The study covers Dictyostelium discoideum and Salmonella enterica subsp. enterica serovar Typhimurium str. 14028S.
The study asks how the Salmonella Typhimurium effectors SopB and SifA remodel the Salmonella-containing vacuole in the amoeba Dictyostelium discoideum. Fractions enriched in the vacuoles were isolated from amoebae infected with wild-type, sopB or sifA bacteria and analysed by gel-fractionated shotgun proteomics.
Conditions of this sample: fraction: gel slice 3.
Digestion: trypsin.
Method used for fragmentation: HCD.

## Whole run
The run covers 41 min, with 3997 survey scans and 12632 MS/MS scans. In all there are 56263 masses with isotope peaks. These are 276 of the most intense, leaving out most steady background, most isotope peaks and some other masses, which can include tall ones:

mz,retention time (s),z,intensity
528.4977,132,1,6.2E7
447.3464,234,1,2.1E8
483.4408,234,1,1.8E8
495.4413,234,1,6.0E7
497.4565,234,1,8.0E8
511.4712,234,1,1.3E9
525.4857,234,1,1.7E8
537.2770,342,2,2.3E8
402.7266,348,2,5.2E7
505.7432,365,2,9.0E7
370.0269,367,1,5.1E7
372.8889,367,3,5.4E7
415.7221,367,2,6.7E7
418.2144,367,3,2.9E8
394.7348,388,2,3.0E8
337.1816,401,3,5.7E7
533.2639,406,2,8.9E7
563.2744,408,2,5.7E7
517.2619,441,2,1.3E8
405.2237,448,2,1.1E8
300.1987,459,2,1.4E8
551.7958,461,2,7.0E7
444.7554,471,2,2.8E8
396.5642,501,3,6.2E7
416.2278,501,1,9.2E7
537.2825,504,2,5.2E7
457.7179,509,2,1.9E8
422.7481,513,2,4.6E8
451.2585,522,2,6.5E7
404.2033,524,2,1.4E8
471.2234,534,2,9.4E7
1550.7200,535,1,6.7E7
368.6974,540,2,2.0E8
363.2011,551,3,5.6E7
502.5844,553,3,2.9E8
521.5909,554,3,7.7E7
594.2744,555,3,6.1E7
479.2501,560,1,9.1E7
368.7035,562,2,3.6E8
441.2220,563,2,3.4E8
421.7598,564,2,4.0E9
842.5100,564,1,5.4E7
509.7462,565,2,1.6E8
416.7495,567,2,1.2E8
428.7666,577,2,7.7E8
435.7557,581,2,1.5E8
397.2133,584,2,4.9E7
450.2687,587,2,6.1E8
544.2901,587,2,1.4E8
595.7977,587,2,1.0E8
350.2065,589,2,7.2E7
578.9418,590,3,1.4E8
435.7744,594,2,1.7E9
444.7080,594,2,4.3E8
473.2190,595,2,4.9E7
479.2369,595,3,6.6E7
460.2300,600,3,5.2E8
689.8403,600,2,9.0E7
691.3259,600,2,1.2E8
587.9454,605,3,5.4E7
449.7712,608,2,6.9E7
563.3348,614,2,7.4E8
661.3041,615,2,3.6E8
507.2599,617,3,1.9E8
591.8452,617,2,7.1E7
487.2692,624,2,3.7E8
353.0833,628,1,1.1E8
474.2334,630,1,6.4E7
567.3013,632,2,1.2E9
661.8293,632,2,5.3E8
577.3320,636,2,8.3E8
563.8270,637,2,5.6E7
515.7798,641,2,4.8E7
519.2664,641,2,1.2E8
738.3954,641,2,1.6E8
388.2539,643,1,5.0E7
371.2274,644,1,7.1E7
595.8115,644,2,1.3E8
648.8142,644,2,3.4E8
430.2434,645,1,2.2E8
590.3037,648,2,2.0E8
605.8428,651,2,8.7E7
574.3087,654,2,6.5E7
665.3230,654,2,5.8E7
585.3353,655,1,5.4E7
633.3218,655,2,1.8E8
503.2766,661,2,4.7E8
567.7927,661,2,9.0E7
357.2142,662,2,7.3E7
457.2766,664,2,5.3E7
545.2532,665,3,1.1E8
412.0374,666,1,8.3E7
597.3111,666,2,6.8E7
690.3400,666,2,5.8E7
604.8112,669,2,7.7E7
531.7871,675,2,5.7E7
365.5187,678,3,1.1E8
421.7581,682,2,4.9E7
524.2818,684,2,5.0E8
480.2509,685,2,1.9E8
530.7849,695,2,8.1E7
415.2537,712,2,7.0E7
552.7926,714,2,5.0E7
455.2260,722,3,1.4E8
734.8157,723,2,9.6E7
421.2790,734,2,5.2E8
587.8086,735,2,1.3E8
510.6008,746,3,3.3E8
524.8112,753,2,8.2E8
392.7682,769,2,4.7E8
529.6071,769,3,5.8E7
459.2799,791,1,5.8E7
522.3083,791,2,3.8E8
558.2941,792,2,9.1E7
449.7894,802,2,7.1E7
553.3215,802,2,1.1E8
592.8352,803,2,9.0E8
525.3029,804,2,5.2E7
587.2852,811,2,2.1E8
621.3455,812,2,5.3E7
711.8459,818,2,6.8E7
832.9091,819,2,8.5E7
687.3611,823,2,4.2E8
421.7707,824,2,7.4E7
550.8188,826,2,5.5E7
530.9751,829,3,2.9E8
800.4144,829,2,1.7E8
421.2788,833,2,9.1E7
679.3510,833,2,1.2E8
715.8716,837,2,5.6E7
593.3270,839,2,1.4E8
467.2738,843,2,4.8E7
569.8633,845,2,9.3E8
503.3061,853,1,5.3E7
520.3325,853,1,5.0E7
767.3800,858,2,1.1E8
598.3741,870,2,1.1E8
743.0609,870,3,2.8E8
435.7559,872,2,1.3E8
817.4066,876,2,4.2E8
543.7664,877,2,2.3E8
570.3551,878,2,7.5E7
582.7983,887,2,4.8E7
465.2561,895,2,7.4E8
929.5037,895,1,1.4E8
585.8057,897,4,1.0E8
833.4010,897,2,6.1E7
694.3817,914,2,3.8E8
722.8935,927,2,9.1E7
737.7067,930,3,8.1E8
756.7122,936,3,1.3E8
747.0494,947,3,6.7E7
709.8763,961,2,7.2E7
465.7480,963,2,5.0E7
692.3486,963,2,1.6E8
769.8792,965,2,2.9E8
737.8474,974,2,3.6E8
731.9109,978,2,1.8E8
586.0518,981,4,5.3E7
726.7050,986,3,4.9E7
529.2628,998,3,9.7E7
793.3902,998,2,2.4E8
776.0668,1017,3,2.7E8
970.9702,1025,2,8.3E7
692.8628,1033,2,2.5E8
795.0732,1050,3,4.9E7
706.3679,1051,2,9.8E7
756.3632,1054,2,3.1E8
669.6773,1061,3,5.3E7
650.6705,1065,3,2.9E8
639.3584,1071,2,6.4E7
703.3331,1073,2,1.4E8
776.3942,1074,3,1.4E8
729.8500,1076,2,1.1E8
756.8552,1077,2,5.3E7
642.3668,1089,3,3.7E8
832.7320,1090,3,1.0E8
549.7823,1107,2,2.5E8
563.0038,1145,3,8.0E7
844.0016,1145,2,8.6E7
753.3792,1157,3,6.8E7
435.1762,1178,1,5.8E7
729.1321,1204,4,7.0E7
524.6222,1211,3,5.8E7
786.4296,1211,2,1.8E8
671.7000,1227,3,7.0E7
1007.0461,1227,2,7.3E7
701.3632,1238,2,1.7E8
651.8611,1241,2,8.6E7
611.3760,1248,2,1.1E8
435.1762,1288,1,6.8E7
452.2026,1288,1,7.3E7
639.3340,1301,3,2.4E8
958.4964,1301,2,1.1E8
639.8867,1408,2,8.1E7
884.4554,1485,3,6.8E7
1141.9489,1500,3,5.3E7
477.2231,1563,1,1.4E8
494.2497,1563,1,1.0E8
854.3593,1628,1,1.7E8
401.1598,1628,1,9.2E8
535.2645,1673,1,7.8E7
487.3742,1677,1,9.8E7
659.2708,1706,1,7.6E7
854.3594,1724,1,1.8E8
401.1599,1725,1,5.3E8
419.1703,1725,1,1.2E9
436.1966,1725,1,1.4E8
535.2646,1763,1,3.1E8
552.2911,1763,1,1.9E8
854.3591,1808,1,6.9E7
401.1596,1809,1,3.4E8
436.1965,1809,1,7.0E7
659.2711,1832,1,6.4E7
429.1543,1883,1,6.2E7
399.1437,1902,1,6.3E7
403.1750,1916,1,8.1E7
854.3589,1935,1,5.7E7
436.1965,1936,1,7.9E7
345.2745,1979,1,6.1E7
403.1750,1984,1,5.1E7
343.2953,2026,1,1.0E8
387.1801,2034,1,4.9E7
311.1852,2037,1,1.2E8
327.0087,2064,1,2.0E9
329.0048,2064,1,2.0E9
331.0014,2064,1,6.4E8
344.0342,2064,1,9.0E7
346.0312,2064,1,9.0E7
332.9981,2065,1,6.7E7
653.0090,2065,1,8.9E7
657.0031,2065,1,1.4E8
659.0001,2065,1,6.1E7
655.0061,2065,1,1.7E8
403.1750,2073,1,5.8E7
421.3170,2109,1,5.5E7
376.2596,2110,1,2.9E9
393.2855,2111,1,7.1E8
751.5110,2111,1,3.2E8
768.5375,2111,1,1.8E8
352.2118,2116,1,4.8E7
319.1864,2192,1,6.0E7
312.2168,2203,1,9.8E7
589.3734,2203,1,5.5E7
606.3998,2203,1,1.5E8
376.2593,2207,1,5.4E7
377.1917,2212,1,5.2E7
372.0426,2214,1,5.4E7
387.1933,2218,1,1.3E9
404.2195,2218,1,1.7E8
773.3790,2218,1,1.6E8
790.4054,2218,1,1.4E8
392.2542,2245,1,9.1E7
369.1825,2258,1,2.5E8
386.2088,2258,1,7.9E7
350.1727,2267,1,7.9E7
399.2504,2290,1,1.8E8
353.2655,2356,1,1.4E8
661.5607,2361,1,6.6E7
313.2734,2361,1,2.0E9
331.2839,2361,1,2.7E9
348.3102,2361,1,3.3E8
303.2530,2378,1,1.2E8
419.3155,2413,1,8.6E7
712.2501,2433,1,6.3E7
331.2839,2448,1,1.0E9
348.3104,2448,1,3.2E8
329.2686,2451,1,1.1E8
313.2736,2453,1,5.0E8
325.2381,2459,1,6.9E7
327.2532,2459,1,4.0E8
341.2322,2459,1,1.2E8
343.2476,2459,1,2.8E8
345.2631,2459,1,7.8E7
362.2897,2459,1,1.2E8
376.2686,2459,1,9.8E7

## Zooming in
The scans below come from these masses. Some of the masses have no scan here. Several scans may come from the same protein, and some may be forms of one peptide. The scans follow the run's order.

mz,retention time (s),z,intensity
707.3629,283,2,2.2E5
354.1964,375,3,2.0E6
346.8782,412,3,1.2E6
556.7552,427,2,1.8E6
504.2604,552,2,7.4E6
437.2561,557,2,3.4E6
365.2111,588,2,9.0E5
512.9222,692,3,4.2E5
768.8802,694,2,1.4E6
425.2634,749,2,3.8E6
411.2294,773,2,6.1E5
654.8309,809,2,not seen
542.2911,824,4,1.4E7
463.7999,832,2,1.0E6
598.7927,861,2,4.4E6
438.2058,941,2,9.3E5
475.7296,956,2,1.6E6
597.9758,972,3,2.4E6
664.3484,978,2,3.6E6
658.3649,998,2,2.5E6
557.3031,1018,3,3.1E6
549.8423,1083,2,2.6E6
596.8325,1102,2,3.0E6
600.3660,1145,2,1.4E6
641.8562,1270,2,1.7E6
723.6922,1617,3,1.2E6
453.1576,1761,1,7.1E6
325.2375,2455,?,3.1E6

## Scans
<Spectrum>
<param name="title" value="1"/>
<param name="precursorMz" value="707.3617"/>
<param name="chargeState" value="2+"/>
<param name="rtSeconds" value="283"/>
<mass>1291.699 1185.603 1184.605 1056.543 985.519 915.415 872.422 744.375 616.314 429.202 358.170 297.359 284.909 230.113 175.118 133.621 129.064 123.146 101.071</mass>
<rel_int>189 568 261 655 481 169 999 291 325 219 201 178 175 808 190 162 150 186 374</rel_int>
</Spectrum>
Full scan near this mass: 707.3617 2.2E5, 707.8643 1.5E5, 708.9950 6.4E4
Top candidate: TQQAIQQGQQQR (high)
Source protein: TPR repeat-containing protein DDB_G0287407 (DDB_G0287407, Q54KD0)
Labelled peaks: 101.071 imm(Q), 175.118 y_1, 230.113 b_2, 358.170 b_3, 429.202 b_4, 616.314 y_5, 744.375 y_6, 872.422 y_7, 985.519 y_8, 1056.543 y_9, 1184.605 y_10

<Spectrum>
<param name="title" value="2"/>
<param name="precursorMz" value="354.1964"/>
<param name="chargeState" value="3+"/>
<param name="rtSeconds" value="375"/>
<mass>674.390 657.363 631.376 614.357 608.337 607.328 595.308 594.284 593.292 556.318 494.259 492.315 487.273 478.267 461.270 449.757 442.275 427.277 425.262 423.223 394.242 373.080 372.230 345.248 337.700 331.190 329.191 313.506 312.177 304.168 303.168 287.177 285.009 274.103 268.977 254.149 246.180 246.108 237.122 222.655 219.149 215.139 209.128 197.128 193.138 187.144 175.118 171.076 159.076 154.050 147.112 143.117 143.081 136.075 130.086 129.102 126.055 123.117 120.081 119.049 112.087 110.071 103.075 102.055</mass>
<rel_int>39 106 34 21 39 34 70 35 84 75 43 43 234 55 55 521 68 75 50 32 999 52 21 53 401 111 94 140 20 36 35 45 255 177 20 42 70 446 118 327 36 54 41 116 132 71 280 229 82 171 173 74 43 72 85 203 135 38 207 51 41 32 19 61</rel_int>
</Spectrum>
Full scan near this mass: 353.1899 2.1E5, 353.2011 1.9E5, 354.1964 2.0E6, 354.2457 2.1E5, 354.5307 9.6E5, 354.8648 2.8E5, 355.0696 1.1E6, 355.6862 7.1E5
Top candidate: SE(+57.02)ITELRR (medium); else (+57.02)-SEITELRR (very low)
Localization is not certain.
Source protein: Keratin, type I cytoskeletal 10 (KRT10, P13645, Homo sapiens) (or a close relative), a common contaminant
Labelled peaks (top candidate): 102.055 imm(E), 112.087 imm(R-NH3), 175.118 y_1, 187.144 int. IT-CO, 197.128 int. IT-H2O, 215.139 int. IT, 222.655 y_3++, 246.108 a_2, 274.103 b_2, 287.177 y_4++, 337.700 y_5++, 394.242 y_6++, 427.277 y_3-NH3, 478.267 y_7-H2O++, 487.273 y_7++, 556.318 y_4-NH3, 657.363 y_5-NH3, 674.390 y_5

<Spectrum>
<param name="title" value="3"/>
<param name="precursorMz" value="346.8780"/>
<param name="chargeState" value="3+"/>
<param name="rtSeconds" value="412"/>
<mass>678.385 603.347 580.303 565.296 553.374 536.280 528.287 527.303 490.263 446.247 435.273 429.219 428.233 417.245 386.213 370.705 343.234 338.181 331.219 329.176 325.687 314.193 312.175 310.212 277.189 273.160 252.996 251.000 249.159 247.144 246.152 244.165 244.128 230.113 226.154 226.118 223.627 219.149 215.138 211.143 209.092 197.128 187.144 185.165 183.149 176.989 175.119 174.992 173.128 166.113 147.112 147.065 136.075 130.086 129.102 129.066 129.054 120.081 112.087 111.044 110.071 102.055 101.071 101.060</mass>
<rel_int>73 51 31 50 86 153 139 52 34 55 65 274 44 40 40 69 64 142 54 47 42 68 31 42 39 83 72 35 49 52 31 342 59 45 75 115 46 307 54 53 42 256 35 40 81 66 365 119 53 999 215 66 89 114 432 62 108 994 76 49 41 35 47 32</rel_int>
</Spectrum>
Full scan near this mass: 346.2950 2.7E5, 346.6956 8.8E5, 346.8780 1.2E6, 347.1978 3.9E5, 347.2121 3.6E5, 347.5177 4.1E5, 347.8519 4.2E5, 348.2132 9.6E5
Top candidate: EIDKPIVPK (medium)
Source protein: TPR repeat-containing protein DDB_G0287407 (DDB_G0287407, Q54KD0), if the peptide is right
Labelled peaks: 102.055 a_1, 129.102 y_1-H2O, 130.086 y_1-NH3, 147.112 y_1, 215.138 a_2, 226.154 y_2-H2O, 244.165 y_2, 277.189 y_5++, 343.234 y_3, 553.374 y_5, 565.296 b_5-H2O, 678.385 b_6-H2O

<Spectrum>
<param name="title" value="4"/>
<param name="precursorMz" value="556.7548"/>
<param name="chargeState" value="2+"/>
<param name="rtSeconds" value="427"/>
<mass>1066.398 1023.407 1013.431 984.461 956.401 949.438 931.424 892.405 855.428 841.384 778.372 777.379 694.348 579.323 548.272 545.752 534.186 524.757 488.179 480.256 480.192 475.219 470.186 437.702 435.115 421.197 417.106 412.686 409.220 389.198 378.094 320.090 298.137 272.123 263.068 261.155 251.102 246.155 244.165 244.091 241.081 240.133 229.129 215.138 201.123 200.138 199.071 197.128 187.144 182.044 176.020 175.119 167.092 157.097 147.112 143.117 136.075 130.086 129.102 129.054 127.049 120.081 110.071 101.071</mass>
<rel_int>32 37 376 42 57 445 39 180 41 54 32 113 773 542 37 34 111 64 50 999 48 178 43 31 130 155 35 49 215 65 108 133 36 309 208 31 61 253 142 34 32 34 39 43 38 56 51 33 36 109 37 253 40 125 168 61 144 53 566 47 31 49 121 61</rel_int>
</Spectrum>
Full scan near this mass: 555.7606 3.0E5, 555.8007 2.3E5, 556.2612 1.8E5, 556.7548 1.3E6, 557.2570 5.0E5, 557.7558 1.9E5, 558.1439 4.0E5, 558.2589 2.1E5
Top candidate: VGDM(+15.99)DVAYAR (high)
Source protein: TPR repeat-containing protein DDB_G0287407 (DDB_G0287407, Q54KD0)
Labelled peaks: 129.102 a_2, 136.075 imm(Y), 157.097 b_2, 175.119 y_1, 229.129 y_2-NH3, 246.155 y_2, 263.068 int. DM(+15.99), 272.123 b_3, 320.090 int. GDM(+15.99), 378.094 int. DM(+15.99)D, 389.198 y_7-CH4SO++, 409.220 y_3, 412.686 y_7-NH3++, 421.197 y_7++, 435.115 int. GDM(+15.99)D, 470.186 b_5-CH4SO, 480.256 y_4, 524.757 precursor-CH4SO++, 534.186 b_5, 579.323 y_5, 694.348 y_6, 841.384 y_7, 949.438 y_9-CH4SO, 1013.431 y_9

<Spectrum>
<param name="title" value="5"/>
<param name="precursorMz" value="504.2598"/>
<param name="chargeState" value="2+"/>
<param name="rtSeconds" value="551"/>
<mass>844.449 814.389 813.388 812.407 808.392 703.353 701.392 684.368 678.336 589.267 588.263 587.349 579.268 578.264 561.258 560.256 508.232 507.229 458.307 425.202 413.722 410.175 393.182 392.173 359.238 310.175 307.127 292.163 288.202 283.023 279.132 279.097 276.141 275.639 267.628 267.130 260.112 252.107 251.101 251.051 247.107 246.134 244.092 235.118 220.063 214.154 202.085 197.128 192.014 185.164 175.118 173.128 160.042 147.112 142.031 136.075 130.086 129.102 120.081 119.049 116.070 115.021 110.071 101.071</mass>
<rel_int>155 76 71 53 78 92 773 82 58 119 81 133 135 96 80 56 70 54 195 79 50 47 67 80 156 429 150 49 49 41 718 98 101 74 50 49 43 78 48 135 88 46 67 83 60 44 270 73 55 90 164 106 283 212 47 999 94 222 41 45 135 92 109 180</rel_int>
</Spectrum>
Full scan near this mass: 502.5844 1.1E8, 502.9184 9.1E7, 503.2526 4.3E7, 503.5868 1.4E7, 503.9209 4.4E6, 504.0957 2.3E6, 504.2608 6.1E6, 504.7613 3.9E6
Top candidate: YE(+14.02)NEVALR (fairly high)
Source protein: Keratin, type I cytoskeletal 10 (KRT10, P13645, Homo sapiens) (or a close relative), a common contaminant
Labelled peaks: 136.075 imm(Y), 175.118 y_1, 244.092 int. NE, 279.132 a_2, 288.202 y_2, 307.127 b_2, 359.238 y_3, 413.722 y_7-H2O++, 458.307 y_4, 587.349 y_5, 684.368 y_6-NH3, 701.392 y_6, 844.449 y_7

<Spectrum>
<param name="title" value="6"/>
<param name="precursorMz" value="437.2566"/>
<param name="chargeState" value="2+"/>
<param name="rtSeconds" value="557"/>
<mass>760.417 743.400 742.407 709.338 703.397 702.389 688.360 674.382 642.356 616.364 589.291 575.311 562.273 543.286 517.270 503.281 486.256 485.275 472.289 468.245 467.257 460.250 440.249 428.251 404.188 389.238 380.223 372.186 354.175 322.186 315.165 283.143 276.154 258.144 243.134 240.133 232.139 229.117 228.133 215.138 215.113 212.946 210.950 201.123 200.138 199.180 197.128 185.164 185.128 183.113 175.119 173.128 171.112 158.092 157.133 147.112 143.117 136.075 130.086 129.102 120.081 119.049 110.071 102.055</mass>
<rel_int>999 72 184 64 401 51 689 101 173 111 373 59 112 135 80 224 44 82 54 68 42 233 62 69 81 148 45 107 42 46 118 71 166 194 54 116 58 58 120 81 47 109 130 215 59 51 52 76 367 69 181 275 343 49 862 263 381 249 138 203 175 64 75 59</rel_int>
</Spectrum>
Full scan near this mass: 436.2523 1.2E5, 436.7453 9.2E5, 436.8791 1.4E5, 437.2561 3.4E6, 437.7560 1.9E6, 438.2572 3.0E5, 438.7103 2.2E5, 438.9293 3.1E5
Top candidate: LGSLNIEK (high)
Source protein: TPR repeat-containing protein DDB_G0287407 (DDB_G0287407, Q54KD0)
Labelled peaks: 102.055 imm(E), 129.102 y_1-H2O, 130.086 y_1-NH3, 143.117 a_2, 147.112 y_1, 171.112 b_2, 240.133 b_3-H2O, 258.144 b_3, 276.154 y_2, 315.165 int. SLN, 372.186 int. GSLN, 389.238 y_3, 428.251 precursor-H2O++, 467.257 b_5-H2O, 468.245 b_5-NH3, 485.275 b_5, 486.256 y_4-NH3, 503.281 y_4, 616.364 y_5, 703.397 y_6, 742.407 y_7-H2O, 760.417 y_7

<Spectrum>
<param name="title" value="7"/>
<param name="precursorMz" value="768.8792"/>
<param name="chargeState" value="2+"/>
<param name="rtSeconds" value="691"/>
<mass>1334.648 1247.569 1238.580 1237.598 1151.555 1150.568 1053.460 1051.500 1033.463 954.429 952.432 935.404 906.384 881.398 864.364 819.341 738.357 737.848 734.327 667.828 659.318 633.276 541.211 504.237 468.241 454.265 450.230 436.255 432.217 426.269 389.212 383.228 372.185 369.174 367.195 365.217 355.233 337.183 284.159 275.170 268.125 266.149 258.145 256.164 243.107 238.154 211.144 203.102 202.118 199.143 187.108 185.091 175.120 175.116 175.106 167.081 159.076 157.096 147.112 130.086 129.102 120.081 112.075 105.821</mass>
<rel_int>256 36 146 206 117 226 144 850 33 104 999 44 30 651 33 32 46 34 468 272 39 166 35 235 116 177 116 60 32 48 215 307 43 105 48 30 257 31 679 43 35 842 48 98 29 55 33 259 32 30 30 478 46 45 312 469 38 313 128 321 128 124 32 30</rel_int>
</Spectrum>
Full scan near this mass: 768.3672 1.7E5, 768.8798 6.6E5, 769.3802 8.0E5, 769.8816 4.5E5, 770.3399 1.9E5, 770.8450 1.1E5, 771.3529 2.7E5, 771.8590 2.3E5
Top candidate: TTPSVVAFTEDNQK (high)
Source protein: Heat shock 70 kDa protein, mitochondrial (mhsp70, Q8I0H7)
Labelled peaks: 120.081 imm(F), 129.102 y_1-H2O, 130.086 y_1-NH3, 147.112 y_1, 175.106 a_2, 185.091 b_2-H2O, 187.108 int. SV, 199.143 int. VV, 203.102 b_2, 243.107 int. NQ, 258.145 y_2-NH3, 266.149 int. PSV-H2O, 275.170 y_2, 284.159 int. PSV, 369.174 b_4-H2O, 372.185 y_3-NH3, 383.228 int. PSVV, 389.212 y_3, 454.265 int. PSVVA, 468.241 b_5-H2O, 504.237 y_4, 633.276 y_5, 659.318 y_12-NH3++, 667.828 y_12++, 734.327 y_6, 864.364 y_7-NH3, 881.398 y_7, 935.404 y_8-NH3, 952.432 y_8, 1051.500 y_9, 1150.568 y_10, 1237.598 y_11, 1334.648 y_12

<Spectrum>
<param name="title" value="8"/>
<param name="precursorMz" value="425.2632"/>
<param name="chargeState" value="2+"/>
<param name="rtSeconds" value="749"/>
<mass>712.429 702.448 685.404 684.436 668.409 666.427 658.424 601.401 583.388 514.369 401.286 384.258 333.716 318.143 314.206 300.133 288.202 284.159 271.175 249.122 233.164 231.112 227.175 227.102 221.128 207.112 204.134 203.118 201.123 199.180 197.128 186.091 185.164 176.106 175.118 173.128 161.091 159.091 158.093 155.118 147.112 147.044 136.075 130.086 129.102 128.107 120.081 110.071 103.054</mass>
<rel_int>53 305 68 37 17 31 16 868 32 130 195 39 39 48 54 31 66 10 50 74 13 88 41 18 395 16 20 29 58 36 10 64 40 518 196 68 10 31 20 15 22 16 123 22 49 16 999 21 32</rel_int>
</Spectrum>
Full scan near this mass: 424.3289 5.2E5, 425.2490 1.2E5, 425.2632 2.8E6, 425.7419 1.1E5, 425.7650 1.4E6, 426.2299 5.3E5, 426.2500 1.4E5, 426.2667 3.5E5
Top candidate: FTSILIR (high)
Source protein: TPR repeat-containing protein DDB_G0287407 (DDB_G0287407, Q54KD0)
Labelled peaks: 120.081 imm(F), 158.093 y_1-NH3, 173.128 int. SI-CO, 175.118 y_1, 199.180 int. IL-CO, 201.123 int. SI, 221.128 a_2, 227.175 int. IL, 231.112 b_2-H2O, 249.122 b_2, 271.175 y_2-NH3, 288.202 y_2, 314.206 int. SIL, 318.143 b_3-H2O, 384.258 y_3-NH3, 401.286 y_3, 514.369 y_4, 583.388 y_5-H2O, 601.401 y_5, 684.436 y_6-H2O, 702.448 y_6

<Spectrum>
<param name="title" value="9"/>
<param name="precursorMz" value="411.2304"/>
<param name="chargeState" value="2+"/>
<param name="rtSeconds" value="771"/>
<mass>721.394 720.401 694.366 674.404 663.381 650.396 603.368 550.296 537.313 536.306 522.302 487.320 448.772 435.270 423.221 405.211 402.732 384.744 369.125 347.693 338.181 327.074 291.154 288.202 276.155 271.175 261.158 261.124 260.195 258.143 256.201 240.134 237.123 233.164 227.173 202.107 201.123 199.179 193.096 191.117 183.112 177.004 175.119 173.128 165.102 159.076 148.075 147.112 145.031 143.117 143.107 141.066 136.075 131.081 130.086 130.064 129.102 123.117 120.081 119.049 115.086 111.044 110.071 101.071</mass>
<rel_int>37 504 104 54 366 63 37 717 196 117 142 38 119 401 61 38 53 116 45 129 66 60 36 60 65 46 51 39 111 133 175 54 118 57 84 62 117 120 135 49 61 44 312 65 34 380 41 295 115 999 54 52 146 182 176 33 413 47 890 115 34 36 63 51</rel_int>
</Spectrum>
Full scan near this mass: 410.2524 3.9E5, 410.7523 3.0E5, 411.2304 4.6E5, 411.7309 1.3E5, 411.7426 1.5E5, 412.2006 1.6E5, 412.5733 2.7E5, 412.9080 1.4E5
Top candidate: TGLDFIR (high)
Source protein: ABC transporter G family member 22 (abcG22, Q55DA0)
Labelled peaks: 120.081 imm(F), 131.081 a_2, 141.066 b_2-H2O, 159.076 b_2, 175.119 y_1, 233.164 int. FI-CO, 261.158 int. FI, 271.175 y_2-NH3, 288.202 y_2, 435.270 y_3, 550.296 y_4, 663.381 y_5, 720.401 y_6

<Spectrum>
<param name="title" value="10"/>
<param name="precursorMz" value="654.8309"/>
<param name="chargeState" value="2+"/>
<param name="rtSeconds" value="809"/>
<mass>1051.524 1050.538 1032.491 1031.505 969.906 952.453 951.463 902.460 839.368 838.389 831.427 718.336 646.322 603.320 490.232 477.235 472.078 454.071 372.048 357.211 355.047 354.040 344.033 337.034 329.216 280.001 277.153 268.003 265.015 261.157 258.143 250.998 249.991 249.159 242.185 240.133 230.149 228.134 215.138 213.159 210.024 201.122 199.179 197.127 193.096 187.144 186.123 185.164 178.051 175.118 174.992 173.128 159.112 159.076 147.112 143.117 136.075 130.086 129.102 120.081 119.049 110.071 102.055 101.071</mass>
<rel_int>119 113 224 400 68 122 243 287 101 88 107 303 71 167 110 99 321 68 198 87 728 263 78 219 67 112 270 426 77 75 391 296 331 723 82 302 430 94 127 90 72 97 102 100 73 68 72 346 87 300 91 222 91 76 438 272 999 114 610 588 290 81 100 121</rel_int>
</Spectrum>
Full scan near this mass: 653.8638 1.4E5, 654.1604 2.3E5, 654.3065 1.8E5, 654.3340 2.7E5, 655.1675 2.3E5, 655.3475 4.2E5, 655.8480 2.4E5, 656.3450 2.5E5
Top candidate: YLEALDISNNR via the M+1 peak (fairly high)
Source protein: Leucine-rich repeat-containing protein (DDB_G0286003, Q54MF0)
Labelled peaks: 102.055 imm(E), 136.075 imm(Y), 175.118 y_1, 249.159 a_2, 277.153 b_2, 477.235 b_4, 490.232 y_4, 603.320 y_5, 718.336 y_6, 831.427 y_7, 902.460 y_8, 1031.505 y_9

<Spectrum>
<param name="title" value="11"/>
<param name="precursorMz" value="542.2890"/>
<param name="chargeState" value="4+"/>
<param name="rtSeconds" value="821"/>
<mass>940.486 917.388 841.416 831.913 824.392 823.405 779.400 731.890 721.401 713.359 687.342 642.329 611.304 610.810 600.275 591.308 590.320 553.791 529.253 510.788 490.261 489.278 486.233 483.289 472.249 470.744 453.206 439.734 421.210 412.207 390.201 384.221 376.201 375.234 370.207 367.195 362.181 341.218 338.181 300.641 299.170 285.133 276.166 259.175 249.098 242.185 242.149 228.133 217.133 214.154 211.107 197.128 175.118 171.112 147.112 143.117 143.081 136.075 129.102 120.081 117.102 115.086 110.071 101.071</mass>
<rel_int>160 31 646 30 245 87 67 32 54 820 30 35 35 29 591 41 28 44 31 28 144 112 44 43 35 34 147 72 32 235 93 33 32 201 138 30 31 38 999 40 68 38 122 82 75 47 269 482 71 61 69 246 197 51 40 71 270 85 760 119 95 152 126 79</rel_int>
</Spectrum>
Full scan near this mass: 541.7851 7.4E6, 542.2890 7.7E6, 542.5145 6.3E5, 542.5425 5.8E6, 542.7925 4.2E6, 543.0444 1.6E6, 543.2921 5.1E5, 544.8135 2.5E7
Top candidate: NILAWAERFDAFNKNVTR via the M+1 peak (medium)
Labelled peaks: 120.081 imm(F), 175.118 y_1, 211.107 b_2-NH3, 228.133 b_2, 276.166 y_2, 341.218 b_3, 375.234 y_3, 472.249 y_4-NH3, 489.278 y_4

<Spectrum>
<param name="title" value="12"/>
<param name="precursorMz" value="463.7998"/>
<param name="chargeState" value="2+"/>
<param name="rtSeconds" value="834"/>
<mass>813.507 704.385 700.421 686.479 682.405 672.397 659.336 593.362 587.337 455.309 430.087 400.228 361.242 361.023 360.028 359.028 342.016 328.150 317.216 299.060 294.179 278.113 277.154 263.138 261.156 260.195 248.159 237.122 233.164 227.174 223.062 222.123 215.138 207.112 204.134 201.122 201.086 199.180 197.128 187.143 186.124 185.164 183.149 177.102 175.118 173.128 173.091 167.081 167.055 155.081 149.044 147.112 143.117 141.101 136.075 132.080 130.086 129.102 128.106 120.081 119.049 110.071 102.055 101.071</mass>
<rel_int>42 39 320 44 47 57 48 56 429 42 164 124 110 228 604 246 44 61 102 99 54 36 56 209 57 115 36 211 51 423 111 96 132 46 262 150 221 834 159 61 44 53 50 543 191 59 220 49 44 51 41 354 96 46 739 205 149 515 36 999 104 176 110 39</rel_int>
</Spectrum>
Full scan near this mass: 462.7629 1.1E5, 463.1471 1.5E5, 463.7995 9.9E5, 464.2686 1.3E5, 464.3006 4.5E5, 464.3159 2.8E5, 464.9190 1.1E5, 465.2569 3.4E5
Top candidate: LLLPETLK (fairly high)
Source protein: Protein transport protein SEC24 (sec24, Q54U61)
Labelled peaks: 102.055 imm(E), 129.102 y_1-H2O, 130.086 y_1-NH3, 147.112 y_1, 199.180 a_2, 227.174 b_2, 260.195 y_2, 328.150 int. PET, 361.242 y_3, 587.337 y_5, 682.405 y_6-H2O, 700.421 y_6, 813.507 y_7

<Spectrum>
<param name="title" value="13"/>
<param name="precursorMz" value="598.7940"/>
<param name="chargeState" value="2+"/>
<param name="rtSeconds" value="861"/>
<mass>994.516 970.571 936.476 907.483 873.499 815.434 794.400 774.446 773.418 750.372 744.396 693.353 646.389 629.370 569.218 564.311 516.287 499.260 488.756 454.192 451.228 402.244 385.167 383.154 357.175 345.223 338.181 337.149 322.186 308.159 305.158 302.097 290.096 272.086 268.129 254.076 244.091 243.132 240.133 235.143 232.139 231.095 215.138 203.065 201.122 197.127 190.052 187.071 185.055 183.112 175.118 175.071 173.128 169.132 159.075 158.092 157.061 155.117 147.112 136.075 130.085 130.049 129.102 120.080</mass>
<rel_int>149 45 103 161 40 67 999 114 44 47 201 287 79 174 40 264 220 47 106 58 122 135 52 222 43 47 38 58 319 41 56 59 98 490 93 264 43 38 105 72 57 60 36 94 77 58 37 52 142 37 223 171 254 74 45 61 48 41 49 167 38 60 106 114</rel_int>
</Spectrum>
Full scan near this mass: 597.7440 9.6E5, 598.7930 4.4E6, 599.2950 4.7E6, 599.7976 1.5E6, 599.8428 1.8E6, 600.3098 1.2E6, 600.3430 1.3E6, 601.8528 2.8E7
Top candidate: DSSITEIEFR (high)
Source protein: TPR repeat-containing protein DDB_G0287407 (DDB_G0287407, Q54KD0)
Labelled peaks: 120.080 imm(F), 158.092 y_1-NH3, 173.128 int. SI-CO, 175.071 a_2, 175.118 y_1, 183.112 int. SI-H2O, 185.055 b_2-H2O, 197.127 int. IT-H2O, 201.122 int. SI, 203.065 b_2, 215.138 int. IT, 231.095 int. TE, 243.132 int. EI, 272.086 b_3-H2O, 290.096 b_3, 305.158 y_2-NH3, 322.186 y_2, 385.167 b_4-H2O, 451.228 y_3, 488.756 y_8-H2O++, 564.311 y_4, 693.353 y_5, 794.400 y_6, 907.483 y_7, 994.516 y_8

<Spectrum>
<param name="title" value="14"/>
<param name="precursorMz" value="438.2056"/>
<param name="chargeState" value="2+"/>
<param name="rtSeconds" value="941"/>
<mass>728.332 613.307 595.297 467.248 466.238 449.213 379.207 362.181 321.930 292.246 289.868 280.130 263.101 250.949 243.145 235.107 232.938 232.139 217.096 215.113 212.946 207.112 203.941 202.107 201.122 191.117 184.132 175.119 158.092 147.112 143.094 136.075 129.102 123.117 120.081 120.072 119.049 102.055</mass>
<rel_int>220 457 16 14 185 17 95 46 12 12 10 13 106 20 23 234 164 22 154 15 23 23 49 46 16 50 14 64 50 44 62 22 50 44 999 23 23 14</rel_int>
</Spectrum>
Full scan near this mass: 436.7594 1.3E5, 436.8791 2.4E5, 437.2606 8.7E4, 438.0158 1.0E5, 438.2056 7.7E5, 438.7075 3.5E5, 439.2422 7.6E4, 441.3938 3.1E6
Top candidate: FDFSFGR (high)
Source protein: Alanine--tRNA ligase, cytoplasmic (alaS, Q54Y20)
Labelled peaks: 120.081 imm(F), 158.092 y_1-NH3, 175.119 y_1, 215.113 y_2-NH3, 232.139 y_2, 235.107 a_2, 263.101 b_2, 362.181 y_3-NH3, 379.207 y_3, 449.213 y_4-NH3, 466.238 y_4, 595.297 y_5-H2O, 613.307 y_5, 728.332 y_6

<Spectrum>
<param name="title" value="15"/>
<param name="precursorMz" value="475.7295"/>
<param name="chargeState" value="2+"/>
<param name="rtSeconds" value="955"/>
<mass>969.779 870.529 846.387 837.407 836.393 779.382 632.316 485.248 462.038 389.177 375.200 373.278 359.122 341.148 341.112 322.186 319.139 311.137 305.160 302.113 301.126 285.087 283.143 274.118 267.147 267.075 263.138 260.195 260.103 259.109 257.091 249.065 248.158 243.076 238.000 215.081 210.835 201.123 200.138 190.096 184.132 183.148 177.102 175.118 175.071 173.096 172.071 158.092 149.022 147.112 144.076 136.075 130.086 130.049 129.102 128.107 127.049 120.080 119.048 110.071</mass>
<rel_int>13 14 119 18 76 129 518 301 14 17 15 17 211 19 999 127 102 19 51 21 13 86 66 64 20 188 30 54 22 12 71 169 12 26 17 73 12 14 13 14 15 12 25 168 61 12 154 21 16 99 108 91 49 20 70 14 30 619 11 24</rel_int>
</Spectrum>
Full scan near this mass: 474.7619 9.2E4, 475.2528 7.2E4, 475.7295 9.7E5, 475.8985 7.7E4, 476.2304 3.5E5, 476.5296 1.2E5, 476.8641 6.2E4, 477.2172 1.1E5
Top candidate: NGFFYFR (high)
Source protein: TPR repeat-containing protein DDB_G0287407 (DDB_G0287407, Q54KD0)
Labelled peaks: 120.080 imm(F), 136.075 imm(Y), 144.076 a_2, 158.092 y_1-NH3, 172.071 b_2, 175.118 y_1, 283.143 int. FY-CO, 301.126 b_3-H2O, 302.113 b_3-NH3, 305.160 y_2-NH3, 311.137 int. FY, 319.139 b_3, 322.186 y_2, 485.248 y_3, 632.316 y_4, 779.382 y_5

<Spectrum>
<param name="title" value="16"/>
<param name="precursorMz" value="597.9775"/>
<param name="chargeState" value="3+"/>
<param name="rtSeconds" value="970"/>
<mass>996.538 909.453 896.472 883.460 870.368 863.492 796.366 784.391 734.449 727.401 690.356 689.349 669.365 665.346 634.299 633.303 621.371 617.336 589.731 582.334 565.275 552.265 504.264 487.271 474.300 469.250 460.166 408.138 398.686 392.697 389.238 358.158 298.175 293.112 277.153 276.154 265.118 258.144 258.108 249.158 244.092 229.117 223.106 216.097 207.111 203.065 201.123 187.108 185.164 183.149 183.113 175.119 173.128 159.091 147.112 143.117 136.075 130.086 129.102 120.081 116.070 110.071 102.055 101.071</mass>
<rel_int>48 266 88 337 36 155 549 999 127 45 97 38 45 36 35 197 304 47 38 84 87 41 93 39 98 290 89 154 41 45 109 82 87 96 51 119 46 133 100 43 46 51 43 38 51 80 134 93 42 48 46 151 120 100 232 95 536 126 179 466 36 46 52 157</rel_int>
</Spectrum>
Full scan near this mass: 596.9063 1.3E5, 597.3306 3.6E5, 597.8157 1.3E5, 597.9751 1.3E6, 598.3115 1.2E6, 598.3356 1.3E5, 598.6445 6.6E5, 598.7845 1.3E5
Top candidate: RPTNLSDVLYEDLEK (high)
Source protein: TPR repeat-containing protein DDB_G0287407 (DDB_G0287407, Q54KD0)
Labelled peaks: 102.055 imm(E), 129.102 y_1-H2O, 130.086 y_1-NH3, 136.075 imm(Y), 147.112 y_1, 173.128 int. LS-CO, 183.113 int. LS-H2O, 201.123 int. LS, 203.065 int. SD, 216.097 int. TN, 229.117 int. DL, 249.158 int. LY-CO, 258.144 y_2-H2O, 265.118 int. YE-CO, 276.154 y_2, 277.153 int. LY, 293.112 int. YE, 358.158 int. EDL, 389.238 y_3, 392.697 b_7++, 398.686 y_6++, 408.138 int. YED, 469.250 b_4, 504.264 y_4, 582.334 b_5, 633.303 y_5, 669.365 b_6, 784.391 b_7, 796.366 y_6, 883.460 b_8, 909.453 y_7, 996.538 b_9

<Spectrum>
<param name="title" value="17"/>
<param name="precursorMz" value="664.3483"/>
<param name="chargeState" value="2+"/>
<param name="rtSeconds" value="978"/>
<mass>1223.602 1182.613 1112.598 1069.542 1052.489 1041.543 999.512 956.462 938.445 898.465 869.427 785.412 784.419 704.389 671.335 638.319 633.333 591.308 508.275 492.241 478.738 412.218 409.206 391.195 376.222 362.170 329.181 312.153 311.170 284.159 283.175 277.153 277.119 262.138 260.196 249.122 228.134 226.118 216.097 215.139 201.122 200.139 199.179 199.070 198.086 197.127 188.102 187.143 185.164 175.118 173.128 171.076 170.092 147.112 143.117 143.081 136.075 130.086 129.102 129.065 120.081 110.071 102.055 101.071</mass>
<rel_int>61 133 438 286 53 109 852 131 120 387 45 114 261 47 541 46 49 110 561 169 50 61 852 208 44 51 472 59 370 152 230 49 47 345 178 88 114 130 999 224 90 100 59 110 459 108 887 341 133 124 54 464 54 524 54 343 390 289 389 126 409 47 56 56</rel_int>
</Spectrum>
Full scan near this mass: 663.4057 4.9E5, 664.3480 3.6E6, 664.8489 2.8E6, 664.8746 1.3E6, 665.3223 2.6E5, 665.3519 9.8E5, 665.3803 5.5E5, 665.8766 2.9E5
Top candidate: NTLTNLYVFDK (high)
Source protein: TPR repeat-containing protein DDB_G0287407 (DDB_G0287407, Q54KD0)
Labelled peaks: 120.081 imm(F), 129.102 y_1-H2O, 130.086 y_1-NH3, 136.075 imm(Y), 147.112 y_1, 187.143 int. TL-CO, 188.102 a_2, 197.127 int. TL-H2O, 198.086 b_2-H2O, 199.070 b_2-NH3, 200.139 int. NL-CO, 215.139 int. TL, 216.097 b_2, 228.134 int. NL, 262.138 y_2, 277.153 int. LY, 311.170 b_3-H2O, 312.153 b_3-NH3, 329.181 b_3, 362.170 int. VFD, 376.222 int. LYV, 391.195 y_3-H2O, 409.206 y_3, 412.218 b_4-H2O, 492.241 int. TNLY, 508.275 y_4, 671.335 y_5, 784.419 y_6, 898.465 y_7, 999.512 y_8, 1112.598 y_9

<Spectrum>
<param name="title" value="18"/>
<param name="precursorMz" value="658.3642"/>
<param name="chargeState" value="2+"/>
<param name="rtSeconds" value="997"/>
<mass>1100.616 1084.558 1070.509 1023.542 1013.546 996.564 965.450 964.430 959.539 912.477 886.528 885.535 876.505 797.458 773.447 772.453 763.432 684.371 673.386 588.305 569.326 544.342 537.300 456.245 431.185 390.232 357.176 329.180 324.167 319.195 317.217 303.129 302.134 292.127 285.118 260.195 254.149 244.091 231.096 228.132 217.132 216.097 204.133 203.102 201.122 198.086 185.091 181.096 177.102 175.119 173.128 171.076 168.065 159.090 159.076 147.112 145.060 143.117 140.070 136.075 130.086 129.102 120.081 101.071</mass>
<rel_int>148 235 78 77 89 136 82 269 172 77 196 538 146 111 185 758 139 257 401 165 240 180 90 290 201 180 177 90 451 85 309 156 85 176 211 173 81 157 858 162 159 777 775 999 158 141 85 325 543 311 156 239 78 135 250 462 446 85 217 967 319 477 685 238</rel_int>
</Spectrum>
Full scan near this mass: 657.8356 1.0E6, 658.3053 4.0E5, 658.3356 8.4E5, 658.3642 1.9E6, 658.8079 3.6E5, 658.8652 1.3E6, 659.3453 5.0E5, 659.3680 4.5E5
Top candidate: SGASQIVENLIGK (high)
Source protein: TPR repeat-containing protein DDB_G0287407 (DDB_G0287407, Q54KD0)
Labelled peaks: 101.071 imm(Q), 129.102 y_1-H2O, 130.086 y_1-NH3, 145.060 b_2, 147.112 y_1, 198.086 b_3-H2O, 204.133 y_2, 216.097 b_3, 285.118 b_4-H2O, 303.129 b_4, 317.217 y_3, 329.180 int. SQI, 357.176 int. ENL, 431.185 b_5, 456.245 int. IVEN, 544.342 y_5, 673.386 y_6, 772.453 y_7, 885.535 y_8, 996.564 y_9-NH3

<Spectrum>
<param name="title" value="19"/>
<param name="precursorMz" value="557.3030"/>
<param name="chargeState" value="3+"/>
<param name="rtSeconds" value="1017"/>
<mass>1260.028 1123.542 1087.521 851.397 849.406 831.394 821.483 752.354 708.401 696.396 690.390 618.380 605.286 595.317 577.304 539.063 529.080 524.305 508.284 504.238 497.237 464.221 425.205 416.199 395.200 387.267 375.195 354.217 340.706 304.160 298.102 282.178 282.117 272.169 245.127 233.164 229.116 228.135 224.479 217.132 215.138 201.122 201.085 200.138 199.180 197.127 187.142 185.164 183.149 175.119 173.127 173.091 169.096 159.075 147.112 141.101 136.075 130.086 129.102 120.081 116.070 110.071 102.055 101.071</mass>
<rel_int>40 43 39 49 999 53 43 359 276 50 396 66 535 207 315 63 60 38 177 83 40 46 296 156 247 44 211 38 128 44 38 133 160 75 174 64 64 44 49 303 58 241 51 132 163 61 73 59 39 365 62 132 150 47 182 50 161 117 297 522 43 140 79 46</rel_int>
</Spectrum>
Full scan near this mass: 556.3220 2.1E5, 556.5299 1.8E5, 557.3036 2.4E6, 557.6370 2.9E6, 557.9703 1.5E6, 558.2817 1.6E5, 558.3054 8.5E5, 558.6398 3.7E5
Top candidate: GSHILSILPFTEAER (high)
Source protein: TPR repeat-containing protein DDB_G0287407 (DDB_G0287407, Q54KD0)
Labelled peaks: 102.055 imm(E), 110.071 imm(H), 120.081 imm(F), 173.091 int. EA-CO, 173.127 int. LS-CO, 175.119 y_1, 201.085 int. EA, 201.122 int. LS, 217.132 int. PF-CO, 245.127 int. PF, 282.117 b_3, 304.160 y_2, 375.195 y_3, 395.200 b_4, 416.199 y_7-H2O++, 425.205 y_7++, 504.238 y_4, 508.284 b_5, 524.305 b_10-H2O++, 577.304 b_6-H2O, 595.317 b_6, 605.286 y_5, 690.390 b_7-H2O, 708.401 b_7, 752.354 y_6, 821.483 b_8, 831.394 y_7-H2O, 849.406 y_7

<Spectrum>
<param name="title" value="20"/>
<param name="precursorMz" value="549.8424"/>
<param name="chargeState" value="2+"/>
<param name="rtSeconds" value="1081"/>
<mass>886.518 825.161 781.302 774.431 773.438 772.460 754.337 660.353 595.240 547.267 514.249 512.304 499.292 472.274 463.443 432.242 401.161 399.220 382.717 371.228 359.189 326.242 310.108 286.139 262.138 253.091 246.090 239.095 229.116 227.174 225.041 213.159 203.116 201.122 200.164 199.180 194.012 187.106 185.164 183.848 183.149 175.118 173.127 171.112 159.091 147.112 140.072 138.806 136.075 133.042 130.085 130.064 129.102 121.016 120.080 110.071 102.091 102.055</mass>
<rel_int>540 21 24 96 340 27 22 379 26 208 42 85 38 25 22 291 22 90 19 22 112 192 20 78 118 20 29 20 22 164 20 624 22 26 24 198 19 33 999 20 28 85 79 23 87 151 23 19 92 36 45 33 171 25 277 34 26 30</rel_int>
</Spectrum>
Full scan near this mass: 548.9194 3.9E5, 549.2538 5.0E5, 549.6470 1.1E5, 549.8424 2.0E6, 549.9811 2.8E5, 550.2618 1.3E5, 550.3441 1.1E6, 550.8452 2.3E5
Top candidate: LVLLIDGLDK (high)
Source protein: TPR repeat-containing protein DDB_G0287407 (DDB_G0287407, Q54KD0)
Labelled peaks: 129.102 y_1-H2O, 130.085 y_1-NH3, 147.112 y_1, 171.112 int. GL, 185.164 a_2, 199.180 int. LL-CO, 201.122 int. ID-CO, 213.159 b_2, 227.174 int. LL, 229.116 int. ID, 262.138 y_2, 286.139 int. IDG, 326.242 b_3, 399.220 int. LIDG, 401.161 int. DGLD, 432.242 y_4, 547.267 y_5, 660.353 y_6, 773.438 y_7, 886.518 y_8

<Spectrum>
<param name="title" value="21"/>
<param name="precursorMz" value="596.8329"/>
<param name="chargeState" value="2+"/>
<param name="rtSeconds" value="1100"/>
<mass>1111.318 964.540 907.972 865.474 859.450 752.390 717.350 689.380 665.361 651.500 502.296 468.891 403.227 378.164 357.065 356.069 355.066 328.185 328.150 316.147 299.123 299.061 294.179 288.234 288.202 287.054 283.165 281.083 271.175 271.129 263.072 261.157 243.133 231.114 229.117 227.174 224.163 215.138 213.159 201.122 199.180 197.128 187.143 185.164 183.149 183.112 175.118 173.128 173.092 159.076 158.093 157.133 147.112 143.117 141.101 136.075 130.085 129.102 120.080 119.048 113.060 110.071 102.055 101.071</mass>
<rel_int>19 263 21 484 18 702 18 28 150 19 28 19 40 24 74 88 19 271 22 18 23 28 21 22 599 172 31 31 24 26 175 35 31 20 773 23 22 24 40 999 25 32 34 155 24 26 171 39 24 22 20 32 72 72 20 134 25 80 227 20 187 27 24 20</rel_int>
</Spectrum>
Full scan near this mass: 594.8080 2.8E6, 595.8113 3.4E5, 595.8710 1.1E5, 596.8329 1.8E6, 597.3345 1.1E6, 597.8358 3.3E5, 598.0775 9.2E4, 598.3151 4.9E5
Top candidate: DIVLSYVDLR (high)
Source protein: TPR repeat-containing protein DDB_G0287407 (DDB_G0287407, Q54KD0)
Labelled peaks: 136.075 imm(Y), 158.093 y_1-NH3, 175.118 y_1, 185.164 int. IV-CO, 201.122 a_2, 213.159 int. IV, 229.117 b_2, 271.175 y_2-NH3, 288.202 y_2, 328.185 b_3, 378.164 int. YVD, 403.227 y_3, 502.296 y_4, 665.361 y_5, 752.390 y_6, 865.474 y_7, 964.540 y_8

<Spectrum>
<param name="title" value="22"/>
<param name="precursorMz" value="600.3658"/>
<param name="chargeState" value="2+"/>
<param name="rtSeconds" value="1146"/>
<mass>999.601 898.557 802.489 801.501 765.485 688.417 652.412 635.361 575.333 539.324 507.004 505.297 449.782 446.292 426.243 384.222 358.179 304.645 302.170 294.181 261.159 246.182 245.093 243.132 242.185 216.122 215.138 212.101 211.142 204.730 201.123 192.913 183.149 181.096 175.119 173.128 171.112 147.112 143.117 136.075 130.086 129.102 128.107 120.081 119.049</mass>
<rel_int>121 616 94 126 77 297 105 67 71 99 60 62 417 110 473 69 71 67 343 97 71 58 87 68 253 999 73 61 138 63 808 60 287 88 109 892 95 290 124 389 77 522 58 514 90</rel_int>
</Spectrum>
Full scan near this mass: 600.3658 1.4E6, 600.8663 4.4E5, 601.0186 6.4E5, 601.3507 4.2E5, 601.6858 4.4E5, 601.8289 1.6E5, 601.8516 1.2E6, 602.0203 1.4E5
Top candidate: SLTPLLESLVK (high)
Source protein: Leucine-rich repeat-containing protein (DDB_G0286003, Q54MF0)
Labelled peaks: 129.102 y_1-H2O, 130.086 y_1-NH3, 147.112 y_1, 173.128 a_2, 183.149 int. PL-CO, 201.123 b_2, 211.142 int. PL, 215.138 int. LT, 243.132 int. LE, 246.182 y_2, 302.170 b_3, 446.292 y_4, 449.782 y_8++, 575.333 y_5, 688.417 y_6, 801.501 y_7, 898.557 y_8, 999.601 y_9

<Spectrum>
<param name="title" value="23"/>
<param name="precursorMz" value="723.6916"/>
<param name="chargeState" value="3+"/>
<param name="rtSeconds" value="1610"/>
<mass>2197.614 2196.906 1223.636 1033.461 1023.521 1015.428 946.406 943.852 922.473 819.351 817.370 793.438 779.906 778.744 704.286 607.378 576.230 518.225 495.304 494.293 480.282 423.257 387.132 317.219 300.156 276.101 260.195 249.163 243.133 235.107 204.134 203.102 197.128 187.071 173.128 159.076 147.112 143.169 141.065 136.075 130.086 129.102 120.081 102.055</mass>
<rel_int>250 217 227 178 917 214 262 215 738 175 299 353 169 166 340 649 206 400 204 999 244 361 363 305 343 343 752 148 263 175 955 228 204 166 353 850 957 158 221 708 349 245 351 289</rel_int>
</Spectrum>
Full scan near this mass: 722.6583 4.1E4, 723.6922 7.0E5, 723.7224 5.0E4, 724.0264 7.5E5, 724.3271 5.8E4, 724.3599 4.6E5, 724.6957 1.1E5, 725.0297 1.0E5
Top candidate: ADLEM(+15.99)QIESLTEE(+57.02)LAYLK (medium)
Source protein: Keratin, type I cytoskeletal 10 (KRT10, P13645, Homo sapiens) (or a close relative), a common contaminant, if the peptide is right
Labelled peaks: 102.055 imm(E), 129.102 y_1-H2O, 130.086 y_1-NH3, 136.075 imm(Y), 147.112 y_1, 159.076 a_2, 187.071 b_2, 235.107 int. AY, 243.133 int. LE, 260.195 y_2, 276.101 int. M(+15.99)Q, 300.156 b_3, 423.257 y_3, 494.293 y_4, 518.225 int. LEM(+15.99)Q, 576.230 b_5, 607.378 y_5, 704.286 b_6, 793.438 y_6, 817.370 b_7, 922.473 y_7, 946.406 b_8, 1015.428 b_9-H2O, 1023.521 y_8, 1223.636 y_10

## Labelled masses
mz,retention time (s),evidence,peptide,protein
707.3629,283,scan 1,TQQAIQQGQQQR,DDB_G0287407
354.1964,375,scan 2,SE(+57.02)ITELRR (site uncertain),"KRT10 of Homo sapiens (or a close relative), a contaminant"
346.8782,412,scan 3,EIDKPIVPK (uncertain),"DDB_G0287407, if the peptide is right"
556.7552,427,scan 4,VGDM(+15.99)DVAYAR,DDB_G0287407
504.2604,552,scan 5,YE(+14.02)NEVALR,"KRT10 of Homo sapiens (or a close relative), a contaminant"
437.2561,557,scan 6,LGSLNIEK,DDB_G0287407
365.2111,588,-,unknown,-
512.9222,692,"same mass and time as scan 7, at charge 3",TTPSVVAFTEDNQK,mhsp70
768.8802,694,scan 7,TTPSVVAFTEDNQK,mhsp70
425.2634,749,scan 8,FTSILIR,DDB_G0287407
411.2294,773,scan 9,TGLDFIR,abcG22
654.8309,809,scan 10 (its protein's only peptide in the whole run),YLEALDISNNR via the M+1 peak,Leucine-rich repeat-containing protein (Q54MF0) (rests on one peptide)
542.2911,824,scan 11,NILAWAERFDAFNKNVTR via the M+1 peak (uncertain),-
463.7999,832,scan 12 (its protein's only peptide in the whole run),LLLPETLK,sec24 (rests on one peptide)
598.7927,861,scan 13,DSSITEIEFR,DDB_G0287407
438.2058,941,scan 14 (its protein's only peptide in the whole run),FDFSFGR,alaS (rests on one peptide)
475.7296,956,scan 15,NGFFYFR,DDB_G0287407
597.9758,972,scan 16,RPTNLSDVLYEDLEK,DDB_G0287407
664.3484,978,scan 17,NTLTNLYVFDK,DDB_G0287407
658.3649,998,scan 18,SGASQIVENLIGK,DDB_G0287407
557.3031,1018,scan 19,GSHILSILPFTEAER,DDB_G0287407
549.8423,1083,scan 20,LVLLIDGLDK,DDB_G0287407
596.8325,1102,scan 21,DIVLSYVDLR,DDB_G0287407
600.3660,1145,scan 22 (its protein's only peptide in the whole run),SLTPLLESLVK,Leucine-rich repeat-containing protein (Q54MF0) (rests on one peptide)
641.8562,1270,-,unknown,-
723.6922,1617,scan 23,ADLEM(+15.99)QIESLTEE(+57.02)LAYLK (uncertain),"KRT10 of Homo sapiens (or a close relative), a contaminant, if the peptide is right"
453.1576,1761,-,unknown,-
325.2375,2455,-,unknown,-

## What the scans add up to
- Scans 1, 4, 6, 8, 13, 15, 16, 17, 18, 19, 20 and 21: 12 peptides of TPR repeat-containing protein DDB_G0287407 (DDB_G0287407, Q54KD0). These scans cover residues 403-412, 482-491, 502-508, 554-568, 694-700, 777-786, 827-841, 1041-1051, 1270-1279, 1284-1291, 1517-1528 and 1623-1635 of its 1663 residues. Scan 3 may belong here too.
- Scans 2 and 5: 2 peptides of Keratin, type I cytoskeletal 10 (KRT10, P13645, Homo sapiens), a common contaminant. These scans cover residues 238-245 and 363-370 of its 584 residues. Scan 23 may belong here too.
- Scans 10 and 22: 2 peptides of Leucine-rich repeat-containing protein (DDB_G0286003, Q54MF0). These scans cover residues 489-499 and 568-578 of its 1070 residues.